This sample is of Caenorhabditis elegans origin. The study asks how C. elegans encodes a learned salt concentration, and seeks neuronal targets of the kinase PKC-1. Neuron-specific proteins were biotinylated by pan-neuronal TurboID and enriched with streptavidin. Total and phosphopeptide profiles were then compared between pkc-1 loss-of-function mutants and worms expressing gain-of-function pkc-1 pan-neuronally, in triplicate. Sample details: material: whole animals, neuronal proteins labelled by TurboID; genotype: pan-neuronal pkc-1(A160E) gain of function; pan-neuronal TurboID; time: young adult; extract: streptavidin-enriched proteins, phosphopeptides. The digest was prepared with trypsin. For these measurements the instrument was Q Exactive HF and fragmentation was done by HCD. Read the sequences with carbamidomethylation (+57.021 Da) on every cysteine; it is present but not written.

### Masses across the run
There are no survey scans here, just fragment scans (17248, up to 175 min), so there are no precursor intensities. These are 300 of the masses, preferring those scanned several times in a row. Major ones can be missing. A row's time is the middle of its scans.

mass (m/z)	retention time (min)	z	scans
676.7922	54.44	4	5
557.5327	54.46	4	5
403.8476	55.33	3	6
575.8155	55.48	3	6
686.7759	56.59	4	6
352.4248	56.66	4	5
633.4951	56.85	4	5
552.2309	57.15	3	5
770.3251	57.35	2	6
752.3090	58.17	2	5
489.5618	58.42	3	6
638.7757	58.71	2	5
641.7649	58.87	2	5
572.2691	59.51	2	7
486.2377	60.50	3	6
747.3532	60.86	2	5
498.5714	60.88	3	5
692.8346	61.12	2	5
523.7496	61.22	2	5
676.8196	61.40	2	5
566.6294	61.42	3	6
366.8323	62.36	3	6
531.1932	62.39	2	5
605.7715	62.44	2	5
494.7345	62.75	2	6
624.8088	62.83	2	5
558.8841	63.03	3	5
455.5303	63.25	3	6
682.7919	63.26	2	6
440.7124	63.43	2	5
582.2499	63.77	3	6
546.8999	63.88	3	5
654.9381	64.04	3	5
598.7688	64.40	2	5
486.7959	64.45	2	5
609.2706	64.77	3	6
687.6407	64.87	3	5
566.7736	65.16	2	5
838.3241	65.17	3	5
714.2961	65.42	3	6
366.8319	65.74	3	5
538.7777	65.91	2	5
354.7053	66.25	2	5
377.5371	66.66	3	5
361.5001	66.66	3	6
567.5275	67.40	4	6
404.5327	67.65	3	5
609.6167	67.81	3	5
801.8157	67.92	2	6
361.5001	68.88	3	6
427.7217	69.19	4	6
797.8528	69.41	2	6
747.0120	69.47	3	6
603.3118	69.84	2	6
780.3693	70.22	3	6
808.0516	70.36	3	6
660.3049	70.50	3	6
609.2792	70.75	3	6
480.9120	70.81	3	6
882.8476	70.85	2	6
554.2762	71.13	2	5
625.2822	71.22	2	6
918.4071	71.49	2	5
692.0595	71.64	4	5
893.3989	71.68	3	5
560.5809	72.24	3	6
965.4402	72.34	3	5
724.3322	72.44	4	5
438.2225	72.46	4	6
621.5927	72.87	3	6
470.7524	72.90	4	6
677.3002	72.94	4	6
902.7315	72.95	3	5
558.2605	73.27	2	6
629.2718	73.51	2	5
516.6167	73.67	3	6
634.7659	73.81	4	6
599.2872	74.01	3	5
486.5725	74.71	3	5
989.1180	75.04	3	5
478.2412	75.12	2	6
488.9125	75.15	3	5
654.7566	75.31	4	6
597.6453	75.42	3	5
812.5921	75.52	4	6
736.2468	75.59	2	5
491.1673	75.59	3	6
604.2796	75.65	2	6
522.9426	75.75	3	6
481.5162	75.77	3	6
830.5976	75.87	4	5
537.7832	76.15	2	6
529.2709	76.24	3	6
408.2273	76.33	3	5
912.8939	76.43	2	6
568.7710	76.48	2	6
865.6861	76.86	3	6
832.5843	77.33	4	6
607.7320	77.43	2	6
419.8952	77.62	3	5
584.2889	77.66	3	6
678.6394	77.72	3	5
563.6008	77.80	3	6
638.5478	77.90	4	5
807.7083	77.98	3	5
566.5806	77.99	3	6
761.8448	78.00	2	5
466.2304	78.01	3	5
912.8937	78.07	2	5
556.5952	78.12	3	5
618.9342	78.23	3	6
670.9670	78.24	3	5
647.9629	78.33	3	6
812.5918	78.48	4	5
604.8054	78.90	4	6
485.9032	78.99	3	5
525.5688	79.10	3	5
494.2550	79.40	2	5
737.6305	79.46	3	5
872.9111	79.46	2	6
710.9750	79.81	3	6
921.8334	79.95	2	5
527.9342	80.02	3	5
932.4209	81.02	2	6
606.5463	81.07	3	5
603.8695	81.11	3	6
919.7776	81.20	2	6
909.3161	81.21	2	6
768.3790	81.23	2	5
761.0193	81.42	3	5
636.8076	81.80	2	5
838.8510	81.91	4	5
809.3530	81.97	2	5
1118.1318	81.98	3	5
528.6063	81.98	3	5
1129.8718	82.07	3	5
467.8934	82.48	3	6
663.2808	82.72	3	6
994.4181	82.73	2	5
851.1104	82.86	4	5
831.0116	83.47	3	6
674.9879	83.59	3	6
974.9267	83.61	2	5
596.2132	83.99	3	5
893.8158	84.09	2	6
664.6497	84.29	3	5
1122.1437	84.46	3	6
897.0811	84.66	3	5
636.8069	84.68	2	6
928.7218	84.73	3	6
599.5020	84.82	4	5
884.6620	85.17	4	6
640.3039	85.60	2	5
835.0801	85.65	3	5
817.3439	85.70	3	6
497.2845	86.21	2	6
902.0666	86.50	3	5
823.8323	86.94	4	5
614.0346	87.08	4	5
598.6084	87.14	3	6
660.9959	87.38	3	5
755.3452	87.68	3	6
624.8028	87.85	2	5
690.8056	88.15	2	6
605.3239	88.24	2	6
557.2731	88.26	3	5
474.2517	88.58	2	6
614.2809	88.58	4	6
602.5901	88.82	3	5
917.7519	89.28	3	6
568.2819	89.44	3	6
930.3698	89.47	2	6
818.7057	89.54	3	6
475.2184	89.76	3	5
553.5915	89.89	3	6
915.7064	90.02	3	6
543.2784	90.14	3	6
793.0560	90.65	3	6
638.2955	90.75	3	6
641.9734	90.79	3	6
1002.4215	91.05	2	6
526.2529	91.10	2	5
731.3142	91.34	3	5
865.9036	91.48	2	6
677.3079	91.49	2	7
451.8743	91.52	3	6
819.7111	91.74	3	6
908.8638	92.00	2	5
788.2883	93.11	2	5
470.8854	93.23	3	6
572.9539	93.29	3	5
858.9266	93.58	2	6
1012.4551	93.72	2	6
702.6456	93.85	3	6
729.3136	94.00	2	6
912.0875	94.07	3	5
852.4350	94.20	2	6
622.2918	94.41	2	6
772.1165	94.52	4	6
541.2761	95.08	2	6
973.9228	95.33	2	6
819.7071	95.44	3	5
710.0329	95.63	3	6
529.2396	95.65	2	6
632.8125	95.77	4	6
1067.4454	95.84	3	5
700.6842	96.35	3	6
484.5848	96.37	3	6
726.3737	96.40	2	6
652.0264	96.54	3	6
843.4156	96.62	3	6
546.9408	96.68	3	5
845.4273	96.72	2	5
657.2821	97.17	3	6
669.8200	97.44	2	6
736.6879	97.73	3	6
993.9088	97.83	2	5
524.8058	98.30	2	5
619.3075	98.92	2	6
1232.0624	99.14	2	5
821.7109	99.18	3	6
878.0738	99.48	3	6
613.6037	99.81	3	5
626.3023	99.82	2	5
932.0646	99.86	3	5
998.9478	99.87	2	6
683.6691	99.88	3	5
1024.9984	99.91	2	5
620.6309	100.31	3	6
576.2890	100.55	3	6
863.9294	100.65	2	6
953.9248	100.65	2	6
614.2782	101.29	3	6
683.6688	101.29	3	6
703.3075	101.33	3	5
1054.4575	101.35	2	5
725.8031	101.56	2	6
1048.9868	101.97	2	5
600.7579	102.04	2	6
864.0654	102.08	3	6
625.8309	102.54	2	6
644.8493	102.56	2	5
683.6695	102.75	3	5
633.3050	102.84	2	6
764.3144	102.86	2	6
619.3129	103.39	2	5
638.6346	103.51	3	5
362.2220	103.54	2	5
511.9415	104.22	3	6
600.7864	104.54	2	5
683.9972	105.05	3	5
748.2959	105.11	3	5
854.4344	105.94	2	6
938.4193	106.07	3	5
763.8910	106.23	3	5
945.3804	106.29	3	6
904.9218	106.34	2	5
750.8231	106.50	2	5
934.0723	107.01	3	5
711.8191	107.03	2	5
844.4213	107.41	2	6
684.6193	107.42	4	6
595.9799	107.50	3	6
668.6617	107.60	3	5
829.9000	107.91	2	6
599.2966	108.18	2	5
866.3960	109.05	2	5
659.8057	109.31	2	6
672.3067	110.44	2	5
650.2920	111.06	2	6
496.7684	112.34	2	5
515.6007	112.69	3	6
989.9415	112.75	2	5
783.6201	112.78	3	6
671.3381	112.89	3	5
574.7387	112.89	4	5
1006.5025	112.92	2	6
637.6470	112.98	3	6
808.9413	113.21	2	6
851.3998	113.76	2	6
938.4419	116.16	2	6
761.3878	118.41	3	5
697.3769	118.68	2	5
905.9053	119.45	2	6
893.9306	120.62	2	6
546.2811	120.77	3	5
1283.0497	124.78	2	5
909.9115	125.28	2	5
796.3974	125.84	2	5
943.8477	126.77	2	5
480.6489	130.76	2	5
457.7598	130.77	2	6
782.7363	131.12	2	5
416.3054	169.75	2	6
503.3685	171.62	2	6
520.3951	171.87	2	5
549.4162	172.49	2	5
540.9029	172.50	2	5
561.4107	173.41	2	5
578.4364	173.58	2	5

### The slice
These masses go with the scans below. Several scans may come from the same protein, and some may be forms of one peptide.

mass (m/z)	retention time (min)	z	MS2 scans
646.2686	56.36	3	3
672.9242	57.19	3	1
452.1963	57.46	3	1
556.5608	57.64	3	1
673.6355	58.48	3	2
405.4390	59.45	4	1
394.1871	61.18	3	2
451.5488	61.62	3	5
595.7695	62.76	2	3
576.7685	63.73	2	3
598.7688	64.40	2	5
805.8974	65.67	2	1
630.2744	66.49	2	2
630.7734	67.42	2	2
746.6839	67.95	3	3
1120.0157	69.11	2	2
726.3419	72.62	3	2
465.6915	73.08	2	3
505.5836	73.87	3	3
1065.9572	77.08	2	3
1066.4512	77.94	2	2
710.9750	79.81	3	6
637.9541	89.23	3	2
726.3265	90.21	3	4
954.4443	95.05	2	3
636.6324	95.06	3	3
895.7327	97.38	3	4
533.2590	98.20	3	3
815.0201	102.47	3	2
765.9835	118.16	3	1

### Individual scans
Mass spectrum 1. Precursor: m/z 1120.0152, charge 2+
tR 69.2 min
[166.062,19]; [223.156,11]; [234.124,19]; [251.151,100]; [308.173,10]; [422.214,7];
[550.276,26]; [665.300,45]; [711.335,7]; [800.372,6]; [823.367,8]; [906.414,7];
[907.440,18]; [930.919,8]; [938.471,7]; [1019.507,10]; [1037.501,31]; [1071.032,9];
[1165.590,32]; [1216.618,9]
Shortlist: {"LHGNQN(deam)GT(ph)TLKSPTSSSSIAAS": "80%", "anything else": "20%"}
Peak assignments: 907.440 y10+; 251.151 b2+; 308.173 b3+; 422.214 b4+; 550.276 b5+; 665.300 b6+; 906.414 b9-H3PO4+; 800.372 b15-H2O++; 930.919 b18-H2O++; 223.156 a2+; 1071.032 precursor-H3PO4++

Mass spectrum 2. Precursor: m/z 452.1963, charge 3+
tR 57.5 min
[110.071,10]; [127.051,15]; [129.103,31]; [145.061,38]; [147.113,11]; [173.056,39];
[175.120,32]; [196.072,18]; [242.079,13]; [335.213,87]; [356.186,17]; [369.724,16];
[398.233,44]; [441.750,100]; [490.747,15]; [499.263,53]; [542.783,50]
Shortlist: {"DGSDSGS(ph)PGAIRR": "99%"}
Peak assignments: 175.120 y1+; 335.213 y6++; 490.747 y9++; 173.056 b2+; 369.724 y7-H3PO4++; 398.233 y8-H3PO4++; 441.750 y9-H3PO4++; 499.263 y10-H3PO4++; 542.783 y11-H3PO4++; 242.079 b3-H2O+; 145.061 a2+

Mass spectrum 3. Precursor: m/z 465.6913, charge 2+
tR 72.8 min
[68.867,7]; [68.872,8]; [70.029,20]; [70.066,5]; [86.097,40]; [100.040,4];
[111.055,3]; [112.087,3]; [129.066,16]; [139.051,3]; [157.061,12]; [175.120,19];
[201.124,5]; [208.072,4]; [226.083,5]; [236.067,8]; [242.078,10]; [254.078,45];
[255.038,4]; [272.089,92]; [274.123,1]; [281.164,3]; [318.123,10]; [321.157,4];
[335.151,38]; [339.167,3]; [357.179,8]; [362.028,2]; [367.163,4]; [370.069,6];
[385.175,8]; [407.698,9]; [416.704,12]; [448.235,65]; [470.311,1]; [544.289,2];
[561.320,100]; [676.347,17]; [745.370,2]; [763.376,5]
Shortlist: {"S(ph)SDLLCR": "85%", "SS(ph)DLLCR": "10%"}
Peak assignments (best match): 175.120 y1+; 335.151 y2+; 448.235 y3+; 561.320 y4+; 281.164 y4++; 676.347 y5+; 763.376 y6+; 255.038 b2+; 370.069 b3+; 318.123 y2-NH3+; 544.289 y4-NH3+; 745.370 y6-H2O+; 157.061 b2-H3PO4+; 272.089 b3-H3PO4+; 385.175 b4-H3PO4+; 416.704 precursor-H3PO4++; 274.123 internal LC; 86.097 imm(L/I); 112.087 imm(R-NH3)

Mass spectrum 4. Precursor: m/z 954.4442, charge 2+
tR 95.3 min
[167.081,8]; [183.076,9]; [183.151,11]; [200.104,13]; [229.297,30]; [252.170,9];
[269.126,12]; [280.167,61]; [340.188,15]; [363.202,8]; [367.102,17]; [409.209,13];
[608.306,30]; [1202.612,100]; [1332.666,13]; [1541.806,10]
Shortlist: {"AQS(ph)PIEPMESQELIQK": "60%", "anything else": "40%"}
Peak assignments: 1202.612 y10+; 1541.806 y13+; 200.104 b2+; 367.102 b3+; 183.076 b2-NH3+; 269.126 b3-H3PO4+; 608.306 b6-H3PO4+; 340.188 internal PIE

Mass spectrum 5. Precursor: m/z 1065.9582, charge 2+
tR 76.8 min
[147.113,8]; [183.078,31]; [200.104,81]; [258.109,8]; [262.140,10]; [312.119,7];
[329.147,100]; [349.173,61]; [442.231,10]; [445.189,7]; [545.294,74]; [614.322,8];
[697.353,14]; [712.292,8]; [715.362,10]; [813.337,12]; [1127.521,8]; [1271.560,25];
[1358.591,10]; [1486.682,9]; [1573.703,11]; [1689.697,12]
Shortlist: {"AQELSDESGSNSITS(ph)PVSDK": "98%"}
Peak assignments: 147.113 y1+; 262.140 y2+; 349.173 y3+; 545.294 y5+; 712.292 y6+; 813.337 y7+; 1271.560 y12+; 1358.591 y13+; 1689.697 y16+; 200.104 b2+; 329.147 b3+; 442.231 b4+; 614.322 y6-H3PO4+; 715.362 y7-H3PO4+; 183.078 b2-NH3+; 312.119 b3-NH3+; 258.109 internal QE

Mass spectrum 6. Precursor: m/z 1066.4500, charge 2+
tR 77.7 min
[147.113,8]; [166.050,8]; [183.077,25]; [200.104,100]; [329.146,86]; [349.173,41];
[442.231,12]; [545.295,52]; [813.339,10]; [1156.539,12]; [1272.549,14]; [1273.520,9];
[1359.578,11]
Shortlist: {"AQELSDESGSNSITS(ph)PVSDK selected as M+1": "50%", "AQELSDESGSN(deam)SIT(ph)SPVSDK": "25%", "AQELSDESGSNSIT(ph)SPVSDK selected as M+1": "10%", "anything else": "15%"}
Peak assignments (best match): 147.113 y1+; 349.173 y3+; 545.295 y5+; 813.339 y7+; 200.104 b2+; 329.146 b3+; 442.231 b4+; 183.077 b2-NH3+

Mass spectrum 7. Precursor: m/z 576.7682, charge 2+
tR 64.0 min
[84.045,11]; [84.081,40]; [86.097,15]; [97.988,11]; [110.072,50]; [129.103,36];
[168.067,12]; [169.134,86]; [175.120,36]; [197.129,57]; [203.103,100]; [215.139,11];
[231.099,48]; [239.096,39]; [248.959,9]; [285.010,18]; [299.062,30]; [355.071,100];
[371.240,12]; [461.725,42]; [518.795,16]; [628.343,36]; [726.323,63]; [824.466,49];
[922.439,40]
Shortlist: {"TEPVSTS(ph)PVR": "60%", "TEPVS(ph)TSPVR": "20%", "TEPVST(ph)SPVR": "5%"}
Peak assignments (best match): 175.120 y1+; 371.240 y3+; 726.323 y6+; 922.439 y8+; 461.725 y8++; 231.099 b2+; 628.343 y6-H3PO4+; 824.466 y8-H3PO4+; 203.103 a2+; 169.134 internal PV-CO; 197.129 internal PV; 84.045 imm(E-H2O)

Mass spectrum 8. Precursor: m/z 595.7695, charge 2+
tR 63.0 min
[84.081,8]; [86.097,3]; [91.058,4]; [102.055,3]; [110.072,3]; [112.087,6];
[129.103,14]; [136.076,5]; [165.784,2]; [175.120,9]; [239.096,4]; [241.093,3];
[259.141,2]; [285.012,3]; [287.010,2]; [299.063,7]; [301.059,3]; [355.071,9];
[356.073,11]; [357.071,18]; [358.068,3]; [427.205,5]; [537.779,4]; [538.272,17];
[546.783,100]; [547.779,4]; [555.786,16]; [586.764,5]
Shortlist: unidentified

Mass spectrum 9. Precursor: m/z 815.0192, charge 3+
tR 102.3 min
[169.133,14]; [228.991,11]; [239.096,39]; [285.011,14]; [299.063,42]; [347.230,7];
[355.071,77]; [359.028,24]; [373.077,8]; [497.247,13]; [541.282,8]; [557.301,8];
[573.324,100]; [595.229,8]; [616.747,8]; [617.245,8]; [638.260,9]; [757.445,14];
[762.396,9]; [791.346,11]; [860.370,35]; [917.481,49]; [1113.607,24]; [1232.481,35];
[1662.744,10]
Shortlist: {"GEART(ph)PVS(ph)PCDPVCAIPESIK": "90%"}
Peak assignments: 347.230 y3+; 573.324 y5+; 757.445 y7+; 917.481 y8+; 1113.607 y10+; 557.301 y10++; 595.229 b5+; 791.346 b7+; 497.247 b5-H3PO4+; 860.370 b8-H3PO4+; 1232.481 b11-H3PO4+; 616.747 b11-H3PO4++; 541.282 internal PVCAI; 617.245 b11-H3PO4++ iso1

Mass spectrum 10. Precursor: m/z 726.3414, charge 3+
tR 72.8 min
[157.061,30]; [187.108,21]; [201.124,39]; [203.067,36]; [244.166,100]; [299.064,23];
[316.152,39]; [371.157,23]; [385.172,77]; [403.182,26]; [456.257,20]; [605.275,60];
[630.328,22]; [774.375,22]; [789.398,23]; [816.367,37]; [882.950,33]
Shortlist: {"SDISVETANATSGKPNPPS(ph)PK": "90%"}
Peak assignments: 244.166 y2+; 605.275 y5+; 816.367 y7+; 203.067 b2+; 316.152 b3+; 403.182 b4+; 789.398 y16-H3PO4++; 385.172 b4-H2O+; 187.108 internal SV; 201.124 internal IS

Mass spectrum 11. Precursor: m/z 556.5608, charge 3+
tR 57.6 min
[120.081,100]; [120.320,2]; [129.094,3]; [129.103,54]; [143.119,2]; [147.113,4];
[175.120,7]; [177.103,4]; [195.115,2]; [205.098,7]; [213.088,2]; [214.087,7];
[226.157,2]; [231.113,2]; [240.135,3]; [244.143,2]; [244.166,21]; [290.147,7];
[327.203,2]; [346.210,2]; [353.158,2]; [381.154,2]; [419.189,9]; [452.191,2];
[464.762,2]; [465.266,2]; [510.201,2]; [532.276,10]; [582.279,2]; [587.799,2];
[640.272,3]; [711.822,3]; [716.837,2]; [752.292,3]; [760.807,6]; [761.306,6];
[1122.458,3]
Shortlist: {"FGEGHEQENTNT(ph)PK": "80%", "FGEGHEQENT(ph)NTPK": "5%"}
Peak assignments (best match): 147.113 y1+; 244.166 y2+; 640.272 y5+; 760.807 y13++; 205.098 b2+; 129.103 y1-H2O+; 226.157 y2-H2O+; 327.203 y3-H3PO4+; 1122.458 y9-H2O+; 711.822 y13-H3PO4++; 177.103 a2+; 381.154 internal GEGH; 452.191 internal GHEQ; 120.081 imm(F); 761.306 y13++ iso1

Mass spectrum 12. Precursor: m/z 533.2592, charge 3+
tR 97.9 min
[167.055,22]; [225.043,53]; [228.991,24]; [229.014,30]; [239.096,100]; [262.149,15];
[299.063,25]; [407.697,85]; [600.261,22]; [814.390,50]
Shortlist: {"VNEQELAPY(ph)LVSR": "85%", "anything else": "15%"}
Peak assignments: 262.149 y2+; 814.390 y6+; 407.697 y6++; 600.261 b5+

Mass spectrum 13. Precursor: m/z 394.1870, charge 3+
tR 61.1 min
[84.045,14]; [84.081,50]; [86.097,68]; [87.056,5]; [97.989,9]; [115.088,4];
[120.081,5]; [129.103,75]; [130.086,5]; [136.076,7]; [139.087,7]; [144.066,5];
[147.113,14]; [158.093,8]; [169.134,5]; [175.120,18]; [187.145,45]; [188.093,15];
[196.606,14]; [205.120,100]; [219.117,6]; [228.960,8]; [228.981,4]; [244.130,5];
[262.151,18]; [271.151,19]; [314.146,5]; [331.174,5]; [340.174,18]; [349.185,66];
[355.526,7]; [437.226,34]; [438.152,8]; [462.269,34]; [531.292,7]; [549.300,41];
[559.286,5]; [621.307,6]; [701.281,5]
Shortlist: {"NRS(ph)PPSLSSR": "99%"}
Peak assignments: 175.120 y1+; 262.151 y2+; 349.185 y3+; 462.269 y4+; 549.300 y5+; 271.151 b2+; 438.152 b3+; 158.093 y1-NH3+; 331.174 y3-H2O+; 531.292 y5-H2O+; 340.174 b3-H3PO4+; 437.226 b4-H3PO4+; 219.117 b4-H3PO4++; 621.307 b6-H3PO4+; 701.281 b6-H2O+; 87.056 a1+; 86.097 imm(L/I)

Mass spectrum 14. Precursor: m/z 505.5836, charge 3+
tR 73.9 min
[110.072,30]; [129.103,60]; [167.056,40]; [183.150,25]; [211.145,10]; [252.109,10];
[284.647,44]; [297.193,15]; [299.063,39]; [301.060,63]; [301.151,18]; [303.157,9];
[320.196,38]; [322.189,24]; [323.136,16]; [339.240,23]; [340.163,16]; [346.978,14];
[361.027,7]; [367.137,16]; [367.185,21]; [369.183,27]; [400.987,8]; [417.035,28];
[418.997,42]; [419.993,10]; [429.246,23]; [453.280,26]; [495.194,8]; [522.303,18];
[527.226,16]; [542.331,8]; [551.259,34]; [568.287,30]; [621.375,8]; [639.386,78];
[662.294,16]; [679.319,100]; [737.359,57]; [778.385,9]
Shortlist: {"ALHNDQVPLKNS(ph)V": "99%"}
Peak assignments: 527.226 y4+; 737.359 y6+; 369.183 y6++; 322.189 b3+; 551.259 b5+; 679.319 b6+; 340.163 b6++; 778.385 b7+; 301.151 y3-H3PO4+; 429.246 y4-H3PO4+; 542.331 y5-H3PO4+; 639.386 y6-H3PO4+; 320.196 y6-H3PO4++; 662.294 b6-NH3+; 183.150 internal PL-CO; 211.145 internal PL; 252.109 internal HN; 339.240 internal PLK; 367.137 internal HND; 495.194 internal HNDQ; 110.072 imm(H)

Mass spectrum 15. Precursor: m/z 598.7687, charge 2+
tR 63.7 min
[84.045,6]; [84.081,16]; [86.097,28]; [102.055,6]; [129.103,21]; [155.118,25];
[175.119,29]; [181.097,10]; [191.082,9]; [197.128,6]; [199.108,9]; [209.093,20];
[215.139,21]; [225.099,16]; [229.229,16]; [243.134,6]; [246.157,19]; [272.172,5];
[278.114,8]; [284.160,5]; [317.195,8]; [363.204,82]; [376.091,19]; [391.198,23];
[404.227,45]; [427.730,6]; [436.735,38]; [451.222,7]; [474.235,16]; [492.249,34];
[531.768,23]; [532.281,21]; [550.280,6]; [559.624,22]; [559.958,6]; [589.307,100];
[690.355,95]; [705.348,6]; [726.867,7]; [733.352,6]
Shortlist: {"EPS(ph)LTGQSAAR": "99%"}
Peak assignments: 175.119 y1+; 246.157 y2+; 317.195 y3+; 404.227 y4+; 532.281 y5+; 589.307 y6+; 690.355 y7+; 436.735 y9-H3PO4++; 209.093 b2-H2O+; 376.091 b3-H2O+; 102.055 a1+; 199.108 a2+; 197.128 internal LT-H2O; 215.139 internal LT; 84.045 imm(E-H2O); 86.097 imm(L/I)

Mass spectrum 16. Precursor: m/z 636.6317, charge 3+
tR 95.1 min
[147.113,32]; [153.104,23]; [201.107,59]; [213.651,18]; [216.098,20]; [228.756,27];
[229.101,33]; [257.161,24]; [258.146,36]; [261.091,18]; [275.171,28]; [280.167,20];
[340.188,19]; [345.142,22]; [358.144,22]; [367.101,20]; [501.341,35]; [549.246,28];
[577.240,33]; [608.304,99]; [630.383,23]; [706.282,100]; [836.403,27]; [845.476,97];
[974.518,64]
Shortlist: {"AQS(ph)PIEPMESQELIQK": "99%"}
Peak assignments: 147.113 y1+; 275.171 y2+; 501.341 y4+; 630.383 y5+; 845.476 y7+; 974.518 y8+; 367.101 b3+; 577.240 b5+; 706.282 b6+; 257.161 y2-H2O+; 258.146 y2-NH3+; 608.304 b6-H3PO4+; 836.403 b8-H3PO4+; 549.246 a5+; 201.107 internal PM-CO; 216.098 internal SQ; 229.101 internal PM; 261.091 internal ME; 340.188 internal PIE; 345.142 internal ESQ; 358.144 internal EPM

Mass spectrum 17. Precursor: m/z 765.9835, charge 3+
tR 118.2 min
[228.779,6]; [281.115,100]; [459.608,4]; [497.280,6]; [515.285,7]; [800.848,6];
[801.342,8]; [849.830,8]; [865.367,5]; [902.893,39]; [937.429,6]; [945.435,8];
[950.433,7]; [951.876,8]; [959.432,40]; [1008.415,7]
Shortlist: no confident match

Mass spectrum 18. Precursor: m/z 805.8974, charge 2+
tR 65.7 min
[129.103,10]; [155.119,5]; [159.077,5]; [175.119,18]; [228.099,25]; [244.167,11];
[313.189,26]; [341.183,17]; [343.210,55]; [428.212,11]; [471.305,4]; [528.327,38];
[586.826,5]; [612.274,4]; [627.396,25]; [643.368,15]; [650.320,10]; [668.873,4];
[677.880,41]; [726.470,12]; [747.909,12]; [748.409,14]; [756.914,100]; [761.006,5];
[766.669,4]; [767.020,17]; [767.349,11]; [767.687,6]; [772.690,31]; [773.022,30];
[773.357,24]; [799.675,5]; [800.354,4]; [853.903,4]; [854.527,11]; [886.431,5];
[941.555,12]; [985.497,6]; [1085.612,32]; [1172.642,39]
Shortlist: {"SAS(ph)LSGSSQVVGKPAR": "98%"}
Peak assignments: 175.119 y1+; 343.210 y3+; 471.305 y4+; 528.327 y5+; 627.396 y6+; 726.470 y7+; 854.527 y8+; 941.555 y9+; 1085.612 y11+; 1172.642 y12+; 586.826 y12++; 643.368 y13++; 159.077 b2+; 677.880 y14-H3PO4++; 228.099 b3-H3PO4+; 341.183 b4-H3PO4+; 428.212 b5-H3PO4+; 886.431 b10-H3PO4+; 985.497 b11-H3PO4+; 756.914 precursor-H3PO4++

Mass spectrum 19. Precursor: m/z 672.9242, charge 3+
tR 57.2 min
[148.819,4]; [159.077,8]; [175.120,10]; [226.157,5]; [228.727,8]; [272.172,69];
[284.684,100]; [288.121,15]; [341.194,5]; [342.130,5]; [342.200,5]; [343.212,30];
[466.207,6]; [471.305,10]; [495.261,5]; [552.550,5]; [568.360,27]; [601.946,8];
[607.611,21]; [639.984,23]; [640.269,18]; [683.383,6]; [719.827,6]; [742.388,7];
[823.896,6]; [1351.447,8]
Shortlist: {"S(ph)GTHTESES(ph)EEDPKAPR": "15%", "S(ph)GTHTES(ph)ESEEDPKAPR": "15%", "SGTHTES(ph)ES(ph)EEDPKAPR": "10%", "SGT(ph)HTESES(ph)EEDPKAPR": "10%", "anything else": "50%"}
Peak assignments (best match): 175.120 y1+; 272.172 y2+; 343.212 y3+; 471.305 y4+; 568.360 y5+; 284.684 y5++; 683.383 y6+; 342.200 y6++; 466.207 b5-H3PO4+; 1351.447 b12-H3PO4+; 640.269 precursor-H3PO4+++; 159.077 internal GT; 226.157 internal PK; 342.130 internal EDP

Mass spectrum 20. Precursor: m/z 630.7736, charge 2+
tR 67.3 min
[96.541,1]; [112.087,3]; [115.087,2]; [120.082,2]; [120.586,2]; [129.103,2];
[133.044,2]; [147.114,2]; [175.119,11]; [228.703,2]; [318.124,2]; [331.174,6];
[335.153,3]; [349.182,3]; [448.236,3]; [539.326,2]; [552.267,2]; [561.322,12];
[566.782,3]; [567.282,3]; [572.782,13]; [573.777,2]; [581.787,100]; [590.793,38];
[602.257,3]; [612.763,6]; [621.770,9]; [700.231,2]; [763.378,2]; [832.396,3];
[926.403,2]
Compared with scan 3, the neutral mass is about 330.16 Da heavier. Recurring here: scan 3's y1+, y2+, y3+, y4+ and y6+. Moved by the same mass: that scan's b3+ to 700.231 (b6+ here).
Shortlist: {"SSRS(ph)SDLLCR": "90%"}
Peak assignments: 175.119 y1+; 335.153 y2+; 448.236 y3+; 561.322 y4+; 763.378 y6+; 331.174 b3+; 700.231 b6+; 926.403 b8+; 318.124 y2-NH3+; 832.396 y7-H3PO4+; 602.257 b6-H3PO4+; 581.787 precursor-H3PO4++; 621.770 precursor-H2O++; 112.087 imm(R-NH3); 133.044 imm(C(cam))

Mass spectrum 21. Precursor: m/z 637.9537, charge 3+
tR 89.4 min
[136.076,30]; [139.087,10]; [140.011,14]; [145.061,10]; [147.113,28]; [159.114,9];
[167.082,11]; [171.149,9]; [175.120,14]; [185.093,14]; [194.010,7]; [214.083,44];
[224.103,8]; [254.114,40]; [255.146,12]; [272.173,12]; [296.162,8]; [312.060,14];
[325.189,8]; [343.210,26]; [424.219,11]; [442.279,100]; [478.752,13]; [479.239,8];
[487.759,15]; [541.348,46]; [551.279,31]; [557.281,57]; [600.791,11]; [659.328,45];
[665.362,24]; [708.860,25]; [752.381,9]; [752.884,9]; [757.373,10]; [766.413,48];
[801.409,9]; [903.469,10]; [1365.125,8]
Shortlist: {"SGS(ph)PSVVEDAHTLQNYK": "85%", "S(ph)GSPSVVEDAHTLQNYK": "10%"}
Peak assignments (best match): 147.113 y1+; 424.219 y3+; 665.362 y5+; 766.413 y6+; 903.469 y7+; 487.759 y8++; 659.328 y11++; 708.860 y12++; 752.381 y13++; 145.061 b2+; 312.060 b3+; 478.752 y8-H2O++; 600.791 y10-H2O++; 214.083 b3-H3PO4+; 167.082 internal PS-H2O; 185.093 internal PS; 136.076 imm(Y); 752.884 y13++ iso1

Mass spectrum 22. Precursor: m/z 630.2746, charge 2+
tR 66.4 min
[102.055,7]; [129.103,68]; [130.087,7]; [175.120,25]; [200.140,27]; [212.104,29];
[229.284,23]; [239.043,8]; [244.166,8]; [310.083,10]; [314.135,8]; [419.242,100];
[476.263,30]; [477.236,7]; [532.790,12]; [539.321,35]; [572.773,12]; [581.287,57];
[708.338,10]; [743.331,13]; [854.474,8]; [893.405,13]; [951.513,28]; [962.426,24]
Shortlist: {"KAS(ph)NASSDPFR": "95%"}
Peak assignments: 175.120 y1+; 419.242 y3+; 708.338 y6+; 200.140 b2+; 743.331 b8-H3PO4+; 581.287 precursor-H3PO4++; 239.043 internal AS(ph)

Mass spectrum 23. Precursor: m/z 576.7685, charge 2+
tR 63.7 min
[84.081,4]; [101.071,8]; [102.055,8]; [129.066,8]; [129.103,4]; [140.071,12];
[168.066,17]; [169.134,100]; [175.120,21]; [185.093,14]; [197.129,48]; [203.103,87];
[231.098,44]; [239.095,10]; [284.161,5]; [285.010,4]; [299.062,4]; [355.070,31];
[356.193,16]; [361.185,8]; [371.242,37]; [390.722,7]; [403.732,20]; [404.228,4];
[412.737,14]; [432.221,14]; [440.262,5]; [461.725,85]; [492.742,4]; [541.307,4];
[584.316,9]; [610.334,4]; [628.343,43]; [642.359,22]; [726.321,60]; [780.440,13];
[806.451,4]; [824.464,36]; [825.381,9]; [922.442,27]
Shortlist: {"TEPVSTS(ph)PVR": "98%"}
Peak assignments: 175.120 y1+; 371.242 y3+; 726.321 y6+; 825.381 y7+; 922.442 y8+; 461.725 y8++; 231.098 b2+; 440.262 y4-H3PO4+; 541.307 y5-H3PO4+; 628.343 y6-H3PO4+; 824.464 y8-H3PO4+; 412.737 y8-H3PO4++; 203.103 a2+; 169.134 internal PV-CO; 197.129 internal PV; 284.161 internal PVS; 102.055 imm(E)

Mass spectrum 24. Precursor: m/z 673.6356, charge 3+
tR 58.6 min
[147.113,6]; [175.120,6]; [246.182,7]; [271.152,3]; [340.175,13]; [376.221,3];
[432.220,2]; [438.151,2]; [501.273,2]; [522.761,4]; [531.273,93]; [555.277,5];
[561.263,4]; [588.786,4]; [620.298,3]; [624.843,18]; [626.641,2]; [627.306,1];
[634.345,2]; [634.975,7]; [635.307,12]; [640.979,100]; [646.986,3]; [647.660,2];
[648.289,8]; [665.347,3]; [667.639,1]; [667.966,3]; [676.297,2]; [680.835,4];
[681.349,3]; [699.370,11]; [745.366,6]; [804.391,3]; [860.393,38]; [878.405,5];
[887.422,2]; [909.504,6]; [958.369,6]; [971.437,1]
Shortlist: none found

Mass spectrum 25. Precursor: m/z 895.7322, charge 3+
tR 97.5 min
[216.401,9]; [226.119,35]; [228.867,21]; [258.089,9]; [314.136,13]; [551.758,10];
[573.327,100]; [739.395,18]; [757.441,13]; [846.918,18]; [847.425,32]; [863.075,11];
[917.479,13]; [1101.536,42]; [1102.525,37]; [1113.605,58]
Against scan 9, this peptide measures about 242.14 Da heavier. Shared peaks include scan 9's y5+, y7+, y8+ and y10+.
Shortlist: {"NKGEART(ph)PVS(ph)PCDPVCAIPESIK": "90%"}
Peak assignments: 573.327 y5+; 757.441 y7+; 917.479 y8+; 1113.605 y10+; 226.119 b2-NH3+; 739.395 b7-H3PO4+; 1102.525 b10-H3PO4+; 551.758 b10-H3PO4++; 863.075 precursor-H3PO4+++; 258.089 internal PC; 314.136 internal PES

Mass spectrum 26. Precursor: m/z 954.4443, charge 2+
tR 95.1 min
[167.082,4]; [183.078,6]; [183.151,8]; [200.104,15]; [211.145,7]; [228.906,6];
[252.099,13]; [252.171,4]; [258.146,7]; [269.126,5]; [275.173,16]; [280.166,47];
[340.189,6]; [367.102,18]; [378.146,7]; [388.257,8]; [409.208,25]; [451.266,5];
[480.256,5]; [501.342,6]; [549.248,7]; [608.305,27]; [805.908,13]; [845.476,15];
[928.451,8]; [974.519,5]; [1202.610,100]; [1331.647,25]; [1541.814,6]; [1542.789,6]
The same neutral mass as scan 16, in a different charge state and at about the same time. Recurring here: that scan's b3+, y2+, y4+, y7+ and y8+.
Shortlist: {"AQS(ph)PIEPMESQELIQK": "99%"}
Peak assignments: 275.173 y2+; 388.257 y3+; 501.342 y4+; 845.476 y7+; 974.519 y8+; 1202.610 y10+; 1331.647 y11+; 200.104 b2+; 367.102 b3+; 258.146 y2-NH3+; 805.908 y14-H3PO4++; 183.078 b2-NH3+; 269.126 b3-H3PO4+; 608.305 b6-H3PO4+; 183.151 internal PI-CO; 211.145 internal PI; 340.189 internal PIE; 378.146 internal S(ph)PI

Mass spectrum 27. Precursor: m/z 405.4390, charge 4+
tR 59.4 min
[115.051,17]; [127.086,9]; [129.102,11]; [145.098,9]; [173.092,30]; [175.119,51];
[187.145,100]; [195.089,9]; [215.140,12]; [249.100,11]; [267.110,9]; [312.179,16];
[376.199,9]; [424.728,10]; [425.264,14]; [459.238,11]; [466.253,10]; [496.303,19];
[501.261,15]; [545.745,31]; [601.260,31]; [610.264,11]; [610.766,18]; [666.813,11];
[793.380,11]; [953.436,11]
Shortlist: {"GGATIEHCCHALHR": "99%"}
Peak assignments: 175.119 y1+; 312.179 y2+; 425.264 y3+; 496.303 y4+; 793.380 y6+; 953.436 y7+; 545.745 y8++; 610.264 y9++; 666.813 y10++; 115.051 b2+; 601.260 y9-H2O++; 145.098 internal AT-CO; 173.092 internal AT; 187.145 internal TI-CO; 215.140 internal TI; 249.100 internal EH-H2O; 267.110 internal EH

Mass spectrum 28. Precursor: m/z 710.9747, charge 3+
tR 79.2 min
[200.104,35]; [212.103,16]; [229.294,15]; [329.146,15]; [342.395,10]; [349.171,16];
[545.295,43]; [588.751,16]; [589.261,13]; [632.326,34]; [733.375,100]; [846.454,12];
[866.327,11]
Shortlist: {"AQELSDESGS(ph)NSITSPVSDK": "30%", "AQELSDES(ph)GSNSITSPVSDK": "25%", "AQELS(ph)DESGSNSITSPVSDK": "20%", "AQELSDESGSNS(ph)ITSPVSDK": "15%"}
Peak assignments (best match): 349.171 y3+; 545.295 y5+; 632.326 y6+; 733.375 y7+; 846.454 y8+; 200.104 b2+; 329.146 b3+

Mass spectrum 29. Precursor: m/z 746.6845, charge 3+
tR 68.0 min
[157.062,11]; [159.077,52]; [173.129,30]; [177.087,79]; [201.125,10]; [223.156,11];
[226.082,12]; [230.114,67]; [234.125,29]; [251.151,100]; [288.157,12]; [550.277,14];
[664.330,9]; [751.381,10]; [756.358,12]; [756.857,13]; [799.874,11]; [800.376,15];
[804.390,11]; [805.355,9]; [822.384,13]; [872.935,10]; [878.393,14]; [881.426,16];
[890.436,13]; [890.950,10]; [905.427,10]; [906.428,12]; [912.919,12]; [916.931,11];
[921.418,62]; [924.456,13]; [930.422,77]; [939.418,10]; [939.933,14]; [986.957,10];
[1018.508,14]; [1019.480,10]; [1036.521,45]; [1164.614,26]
Shortlist: {"LHGNQNGTTLKS(ph)PTSSSSIAAS": "30%", "LHGNQNGTTLKSPTSS(ph)SSIAAS": "15%", "LHGNQNGTTLKSPTS(ph)SSSIAAS": "15%", "LHGNQNGTTLKSPTSSS(ph)SIAAS": "10%", "anything else": "30%"}
Peak assignments (best match): 177.087 y2+; 251.151 b2+; 550.277 b5+; 822.384 b8+; 1036.521 b10+; 1164.614 b11+; 939.418 b18++; 159.077 y2-H2O+; 230.114 y3-H2O+; 805.355 b8-NH3+; 905.427 b9-H2O+; 1018.508 b10-H2O+; 1019.480 b10-NH3+; 756.358 b14-H2O++; 756.857 b14-NH3++; 799.874 b15-H2O++; 890.436 b18-H3PO4++; 930.422 b18-H2O++; 986.957 b19-H2O++; 223.156 a2+; 173.129 internal SI-CO; 201.125 internal SI; 288.157 internal SSI; 800.376 b15-H2O++ iso1

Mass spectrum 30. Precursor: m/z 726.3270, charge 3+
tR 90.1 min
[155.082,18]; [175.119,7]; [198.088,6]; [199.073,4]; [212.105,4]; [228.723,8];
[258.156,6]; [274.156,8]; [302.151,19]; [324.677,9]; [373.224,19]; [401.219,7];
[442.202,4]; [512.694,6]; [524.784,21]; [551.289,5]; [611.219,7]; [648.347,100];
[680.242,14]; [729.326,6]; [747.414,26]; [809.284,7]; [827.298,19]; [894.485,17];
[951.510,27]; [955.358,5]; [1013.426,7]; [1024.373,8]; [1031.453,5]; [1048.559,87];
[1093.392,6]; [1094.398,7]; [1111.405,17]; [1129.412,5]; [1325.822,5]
Shortlist: {"RTS(ph)DASEQSSPGFVPNYVR": "90%", "RT(ph)SDASEQSSPGFVPNYVR": "10%"}
Peak assignments (best match): 175.119 y1+; 551.289 y4+; 648.347 y5+; 324.677 y5++; 747.414 y6+; 894.485 y7+; 951.510 y8+; 1048.559 y9+; 524.784 y9++; 258.156 b2+; 611.219 b5+; 827.298 b7+; 955.358 b8+; 1129.412 b10+; 442.202 b4-H3PO4+; 680.242 b6-H2O+; 809.284 b7-H2O+; 1024.373 b9-H2O+; 512.694 b9-H2O++; 1111.405 b10-H2O+; 155.082 internal PG; 212.105 internal PN; 302.151 internal PGF; 401.219 internal PGFV

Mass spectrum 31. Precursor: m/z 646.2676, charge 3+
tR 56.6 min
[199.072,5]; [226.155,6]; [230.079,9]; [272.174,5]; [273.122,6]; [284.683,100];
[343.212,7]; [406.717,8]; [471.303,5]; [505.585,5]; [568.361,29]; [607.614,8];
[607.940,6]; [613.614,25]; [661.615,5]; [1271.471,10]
Shortlist: {"SGTHTESES(ph)EEDPKAPR": "20%", "SGTHTES(ph)ESEEDPKAPR": "20%", "S(ph)GTHTESESEEDPKAPR": "20%", "SGTHT(ph)ESESEEDPKAPR": "10%", "anything else": "30%"}
Peak assignments (best match): 272.174 y2+; 343.212 y3+; 471.303 y4+; 568.361 y5+; 284.683 y5++; 406.717 y7++; 1271.471 b12-H3PO4+; 613.614 precursor-H3PO4+++; 226.155 internal PK

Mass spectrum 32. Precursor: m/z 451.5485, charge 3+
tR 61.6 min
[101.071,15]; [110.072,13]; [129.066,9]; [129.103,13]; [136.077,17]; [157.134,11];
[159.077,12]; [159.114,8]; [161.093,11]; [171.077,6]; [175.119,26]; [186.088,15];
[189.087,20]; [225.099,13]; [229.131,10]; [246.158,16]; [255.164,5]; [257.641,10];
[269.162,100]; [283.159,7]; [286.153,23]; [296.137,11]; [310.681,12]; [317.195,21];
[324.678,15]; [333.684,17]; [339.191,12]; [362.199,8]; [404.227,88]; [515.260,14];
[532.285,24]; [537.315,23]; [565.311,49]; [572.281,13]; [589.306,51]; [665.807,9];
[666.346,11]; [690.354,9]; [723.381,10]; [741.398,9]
Compared with scan 15, this peptide measures about 156.10 Da heavier. Recurring here: that scan's y1+, y2+, y3+, y4+, y5+, y6+ and y7+.
Shortlist: {"REPS(ph)LTGQSAAR": "99%"}
Peak assignments: 175.119 y1+; 246.158 y2+; 317.195 y3+; 404.227 y4+; 532.285 y5+; 589.306 y6+; 690.354 y7+; 286.153 b2+; 229.131 y2-NH3+; 515.260 y5-NH3+; 257.641 y5-H2O++; 572.281 y6-NH3+; 565.311 b5-H3PO4+; 283.159 b5-H3PO4++; 333.684 b6-H3PO4++; 723.381 b7-H3PO4+; 362.199 b7-H3PO4++; 159.077 internal TG; 186.088 internal GQ; 101.071 imm(Q)

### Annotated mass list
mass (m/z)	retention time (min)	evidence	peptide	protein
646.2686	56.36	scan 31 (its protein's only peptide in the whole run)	SGTHTESES(ph)EEDPKAPR (only a guess)	tps-2, if the peptide is right (rests on one peptide)
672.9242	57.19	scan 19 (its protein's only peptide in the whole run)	S(ph)GTHTESES(ph)EEDPKAPR (only a guess)	tps-2, if the peptide is right (rests on one peptide)
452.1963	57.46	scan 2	DGSDSGS(ph)PGAIRR	unc-104
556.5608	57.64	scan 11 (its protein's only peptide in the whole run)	FGEGHEQENTNT(ph)PK (site uncertain)	plp-1 (rests on one peptide)
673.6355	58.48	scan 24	unknown	-
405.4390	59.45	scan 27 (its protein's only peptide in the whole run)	GGATIEHCCHALHR	C02F5.3 (rests on one peptide)
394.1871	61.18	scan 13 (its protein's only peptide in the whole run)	NRS(ph)PPSLSSR	Uncharacterized protein (Q965X1) (rests on one peptide)
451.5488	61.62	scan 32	REPS(ph)LTGQSAAR	mca-3
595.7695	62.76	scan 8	unknown	-
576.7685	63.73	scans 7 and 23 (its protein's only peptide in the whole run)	TEPVSTS(ph)PVR	C2H2-type domain-containing protein (P90792) (rests on one peptide)
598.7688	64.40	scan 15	EPS(ph)LTGQSAAR	mca-3
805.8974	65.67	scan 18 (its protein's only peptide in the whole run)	SAS(ph)LSGSSQVVGKPAR	dcap-2 (rests on one peptide)
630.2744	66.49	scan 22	KAS(ph)NASSDPFR	dab-1
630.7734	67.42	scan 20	SSRS(ph)SDLLCR	unc-104
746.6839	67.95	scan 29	LHGNQNGTTLKS(ph)PTSSSSIAAS (only a guess)	unc-104, if the peptide is right
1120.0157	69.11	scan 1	LHGNQN(deam)GT(ph)TLKSPTSSSSIAAS (uncertain)	unc-104, if the peptide is right
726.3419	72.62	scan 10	SDISVETANATSGKPNPPS(ph)PK	dab-1
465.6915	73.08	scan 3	S(ph)SDLLCR (site uncertain)	unc-104
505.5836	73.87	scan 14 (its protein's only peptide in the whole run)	ALHNDQVPLKNS(ph)V	zig-11 (rests on one peptide)
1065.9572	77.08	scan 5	AQELSDESGSNSITS(ph)PVSDK	unc-104
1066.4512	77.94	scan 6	AQELSDESGSNSITS(ph)PVSDK selected as M+1 (modification uncertain)	unc-104
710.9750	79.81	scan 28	AQELSDESGS(ph)NSITSPVSDK (site uncertain)	unc-104
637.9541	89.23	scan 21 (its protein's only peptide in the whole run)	SGS(ph)PSVVEDAHTLQNYK (site uncertain)	klp-12 (rests on one peptide)
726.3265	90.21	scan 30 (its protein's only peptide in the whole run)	RTS(ph)DASEQSSPGFVPNYVR (site uncertain)	ANK_REP_REGION domain-containing protein (Q22015) (rests on one peptide)
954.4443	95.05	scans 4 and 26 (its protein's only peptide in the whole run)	AQS(ph)PIEPMESQELIQK	ketn-1 (rests on one peptide)
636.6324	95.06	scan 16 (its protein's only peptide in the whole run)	AQS(ph)PIEPMESQELIQK	ketn-1 (rests on one peptide)
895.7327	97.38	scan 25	NKGEART(ph)PVS(ph)PCDPVCAIPESIK	unc-104
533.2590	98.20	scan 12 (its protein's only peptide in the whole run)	VNEQELAPY(ph)LVSR	prpf-4 (rests on one peptide)
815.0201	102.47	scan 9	GEART(ph)PVS(ph)PCDPVCAIPESIK	unc-104
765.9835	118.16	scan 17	unknown	-

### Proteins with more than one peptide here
- Scans 2, 3, 5, 6, 9, 20, 25 and 28: 6 peptides of Kinesin-like protein unc-104 (unc-104, P23678). These scans cover residues 1249-1261, 1324-1346, 1378-1397 and 1402-1411 of its 1584 residues. Scans 1 and 29 may belong here too.
- Scans 10 and 22: 2 peptides of PID domain-containing protein (dab-1, A0A486WXX8). These scans cover residues 5-25 and 36-46 of its 494 residues.
- Scans 15 and 32: 2 peptides of Calcium-transporting ATPase (mca-3, Q95XP6). These scans cover residues 1117-1128 of its 1160 residues.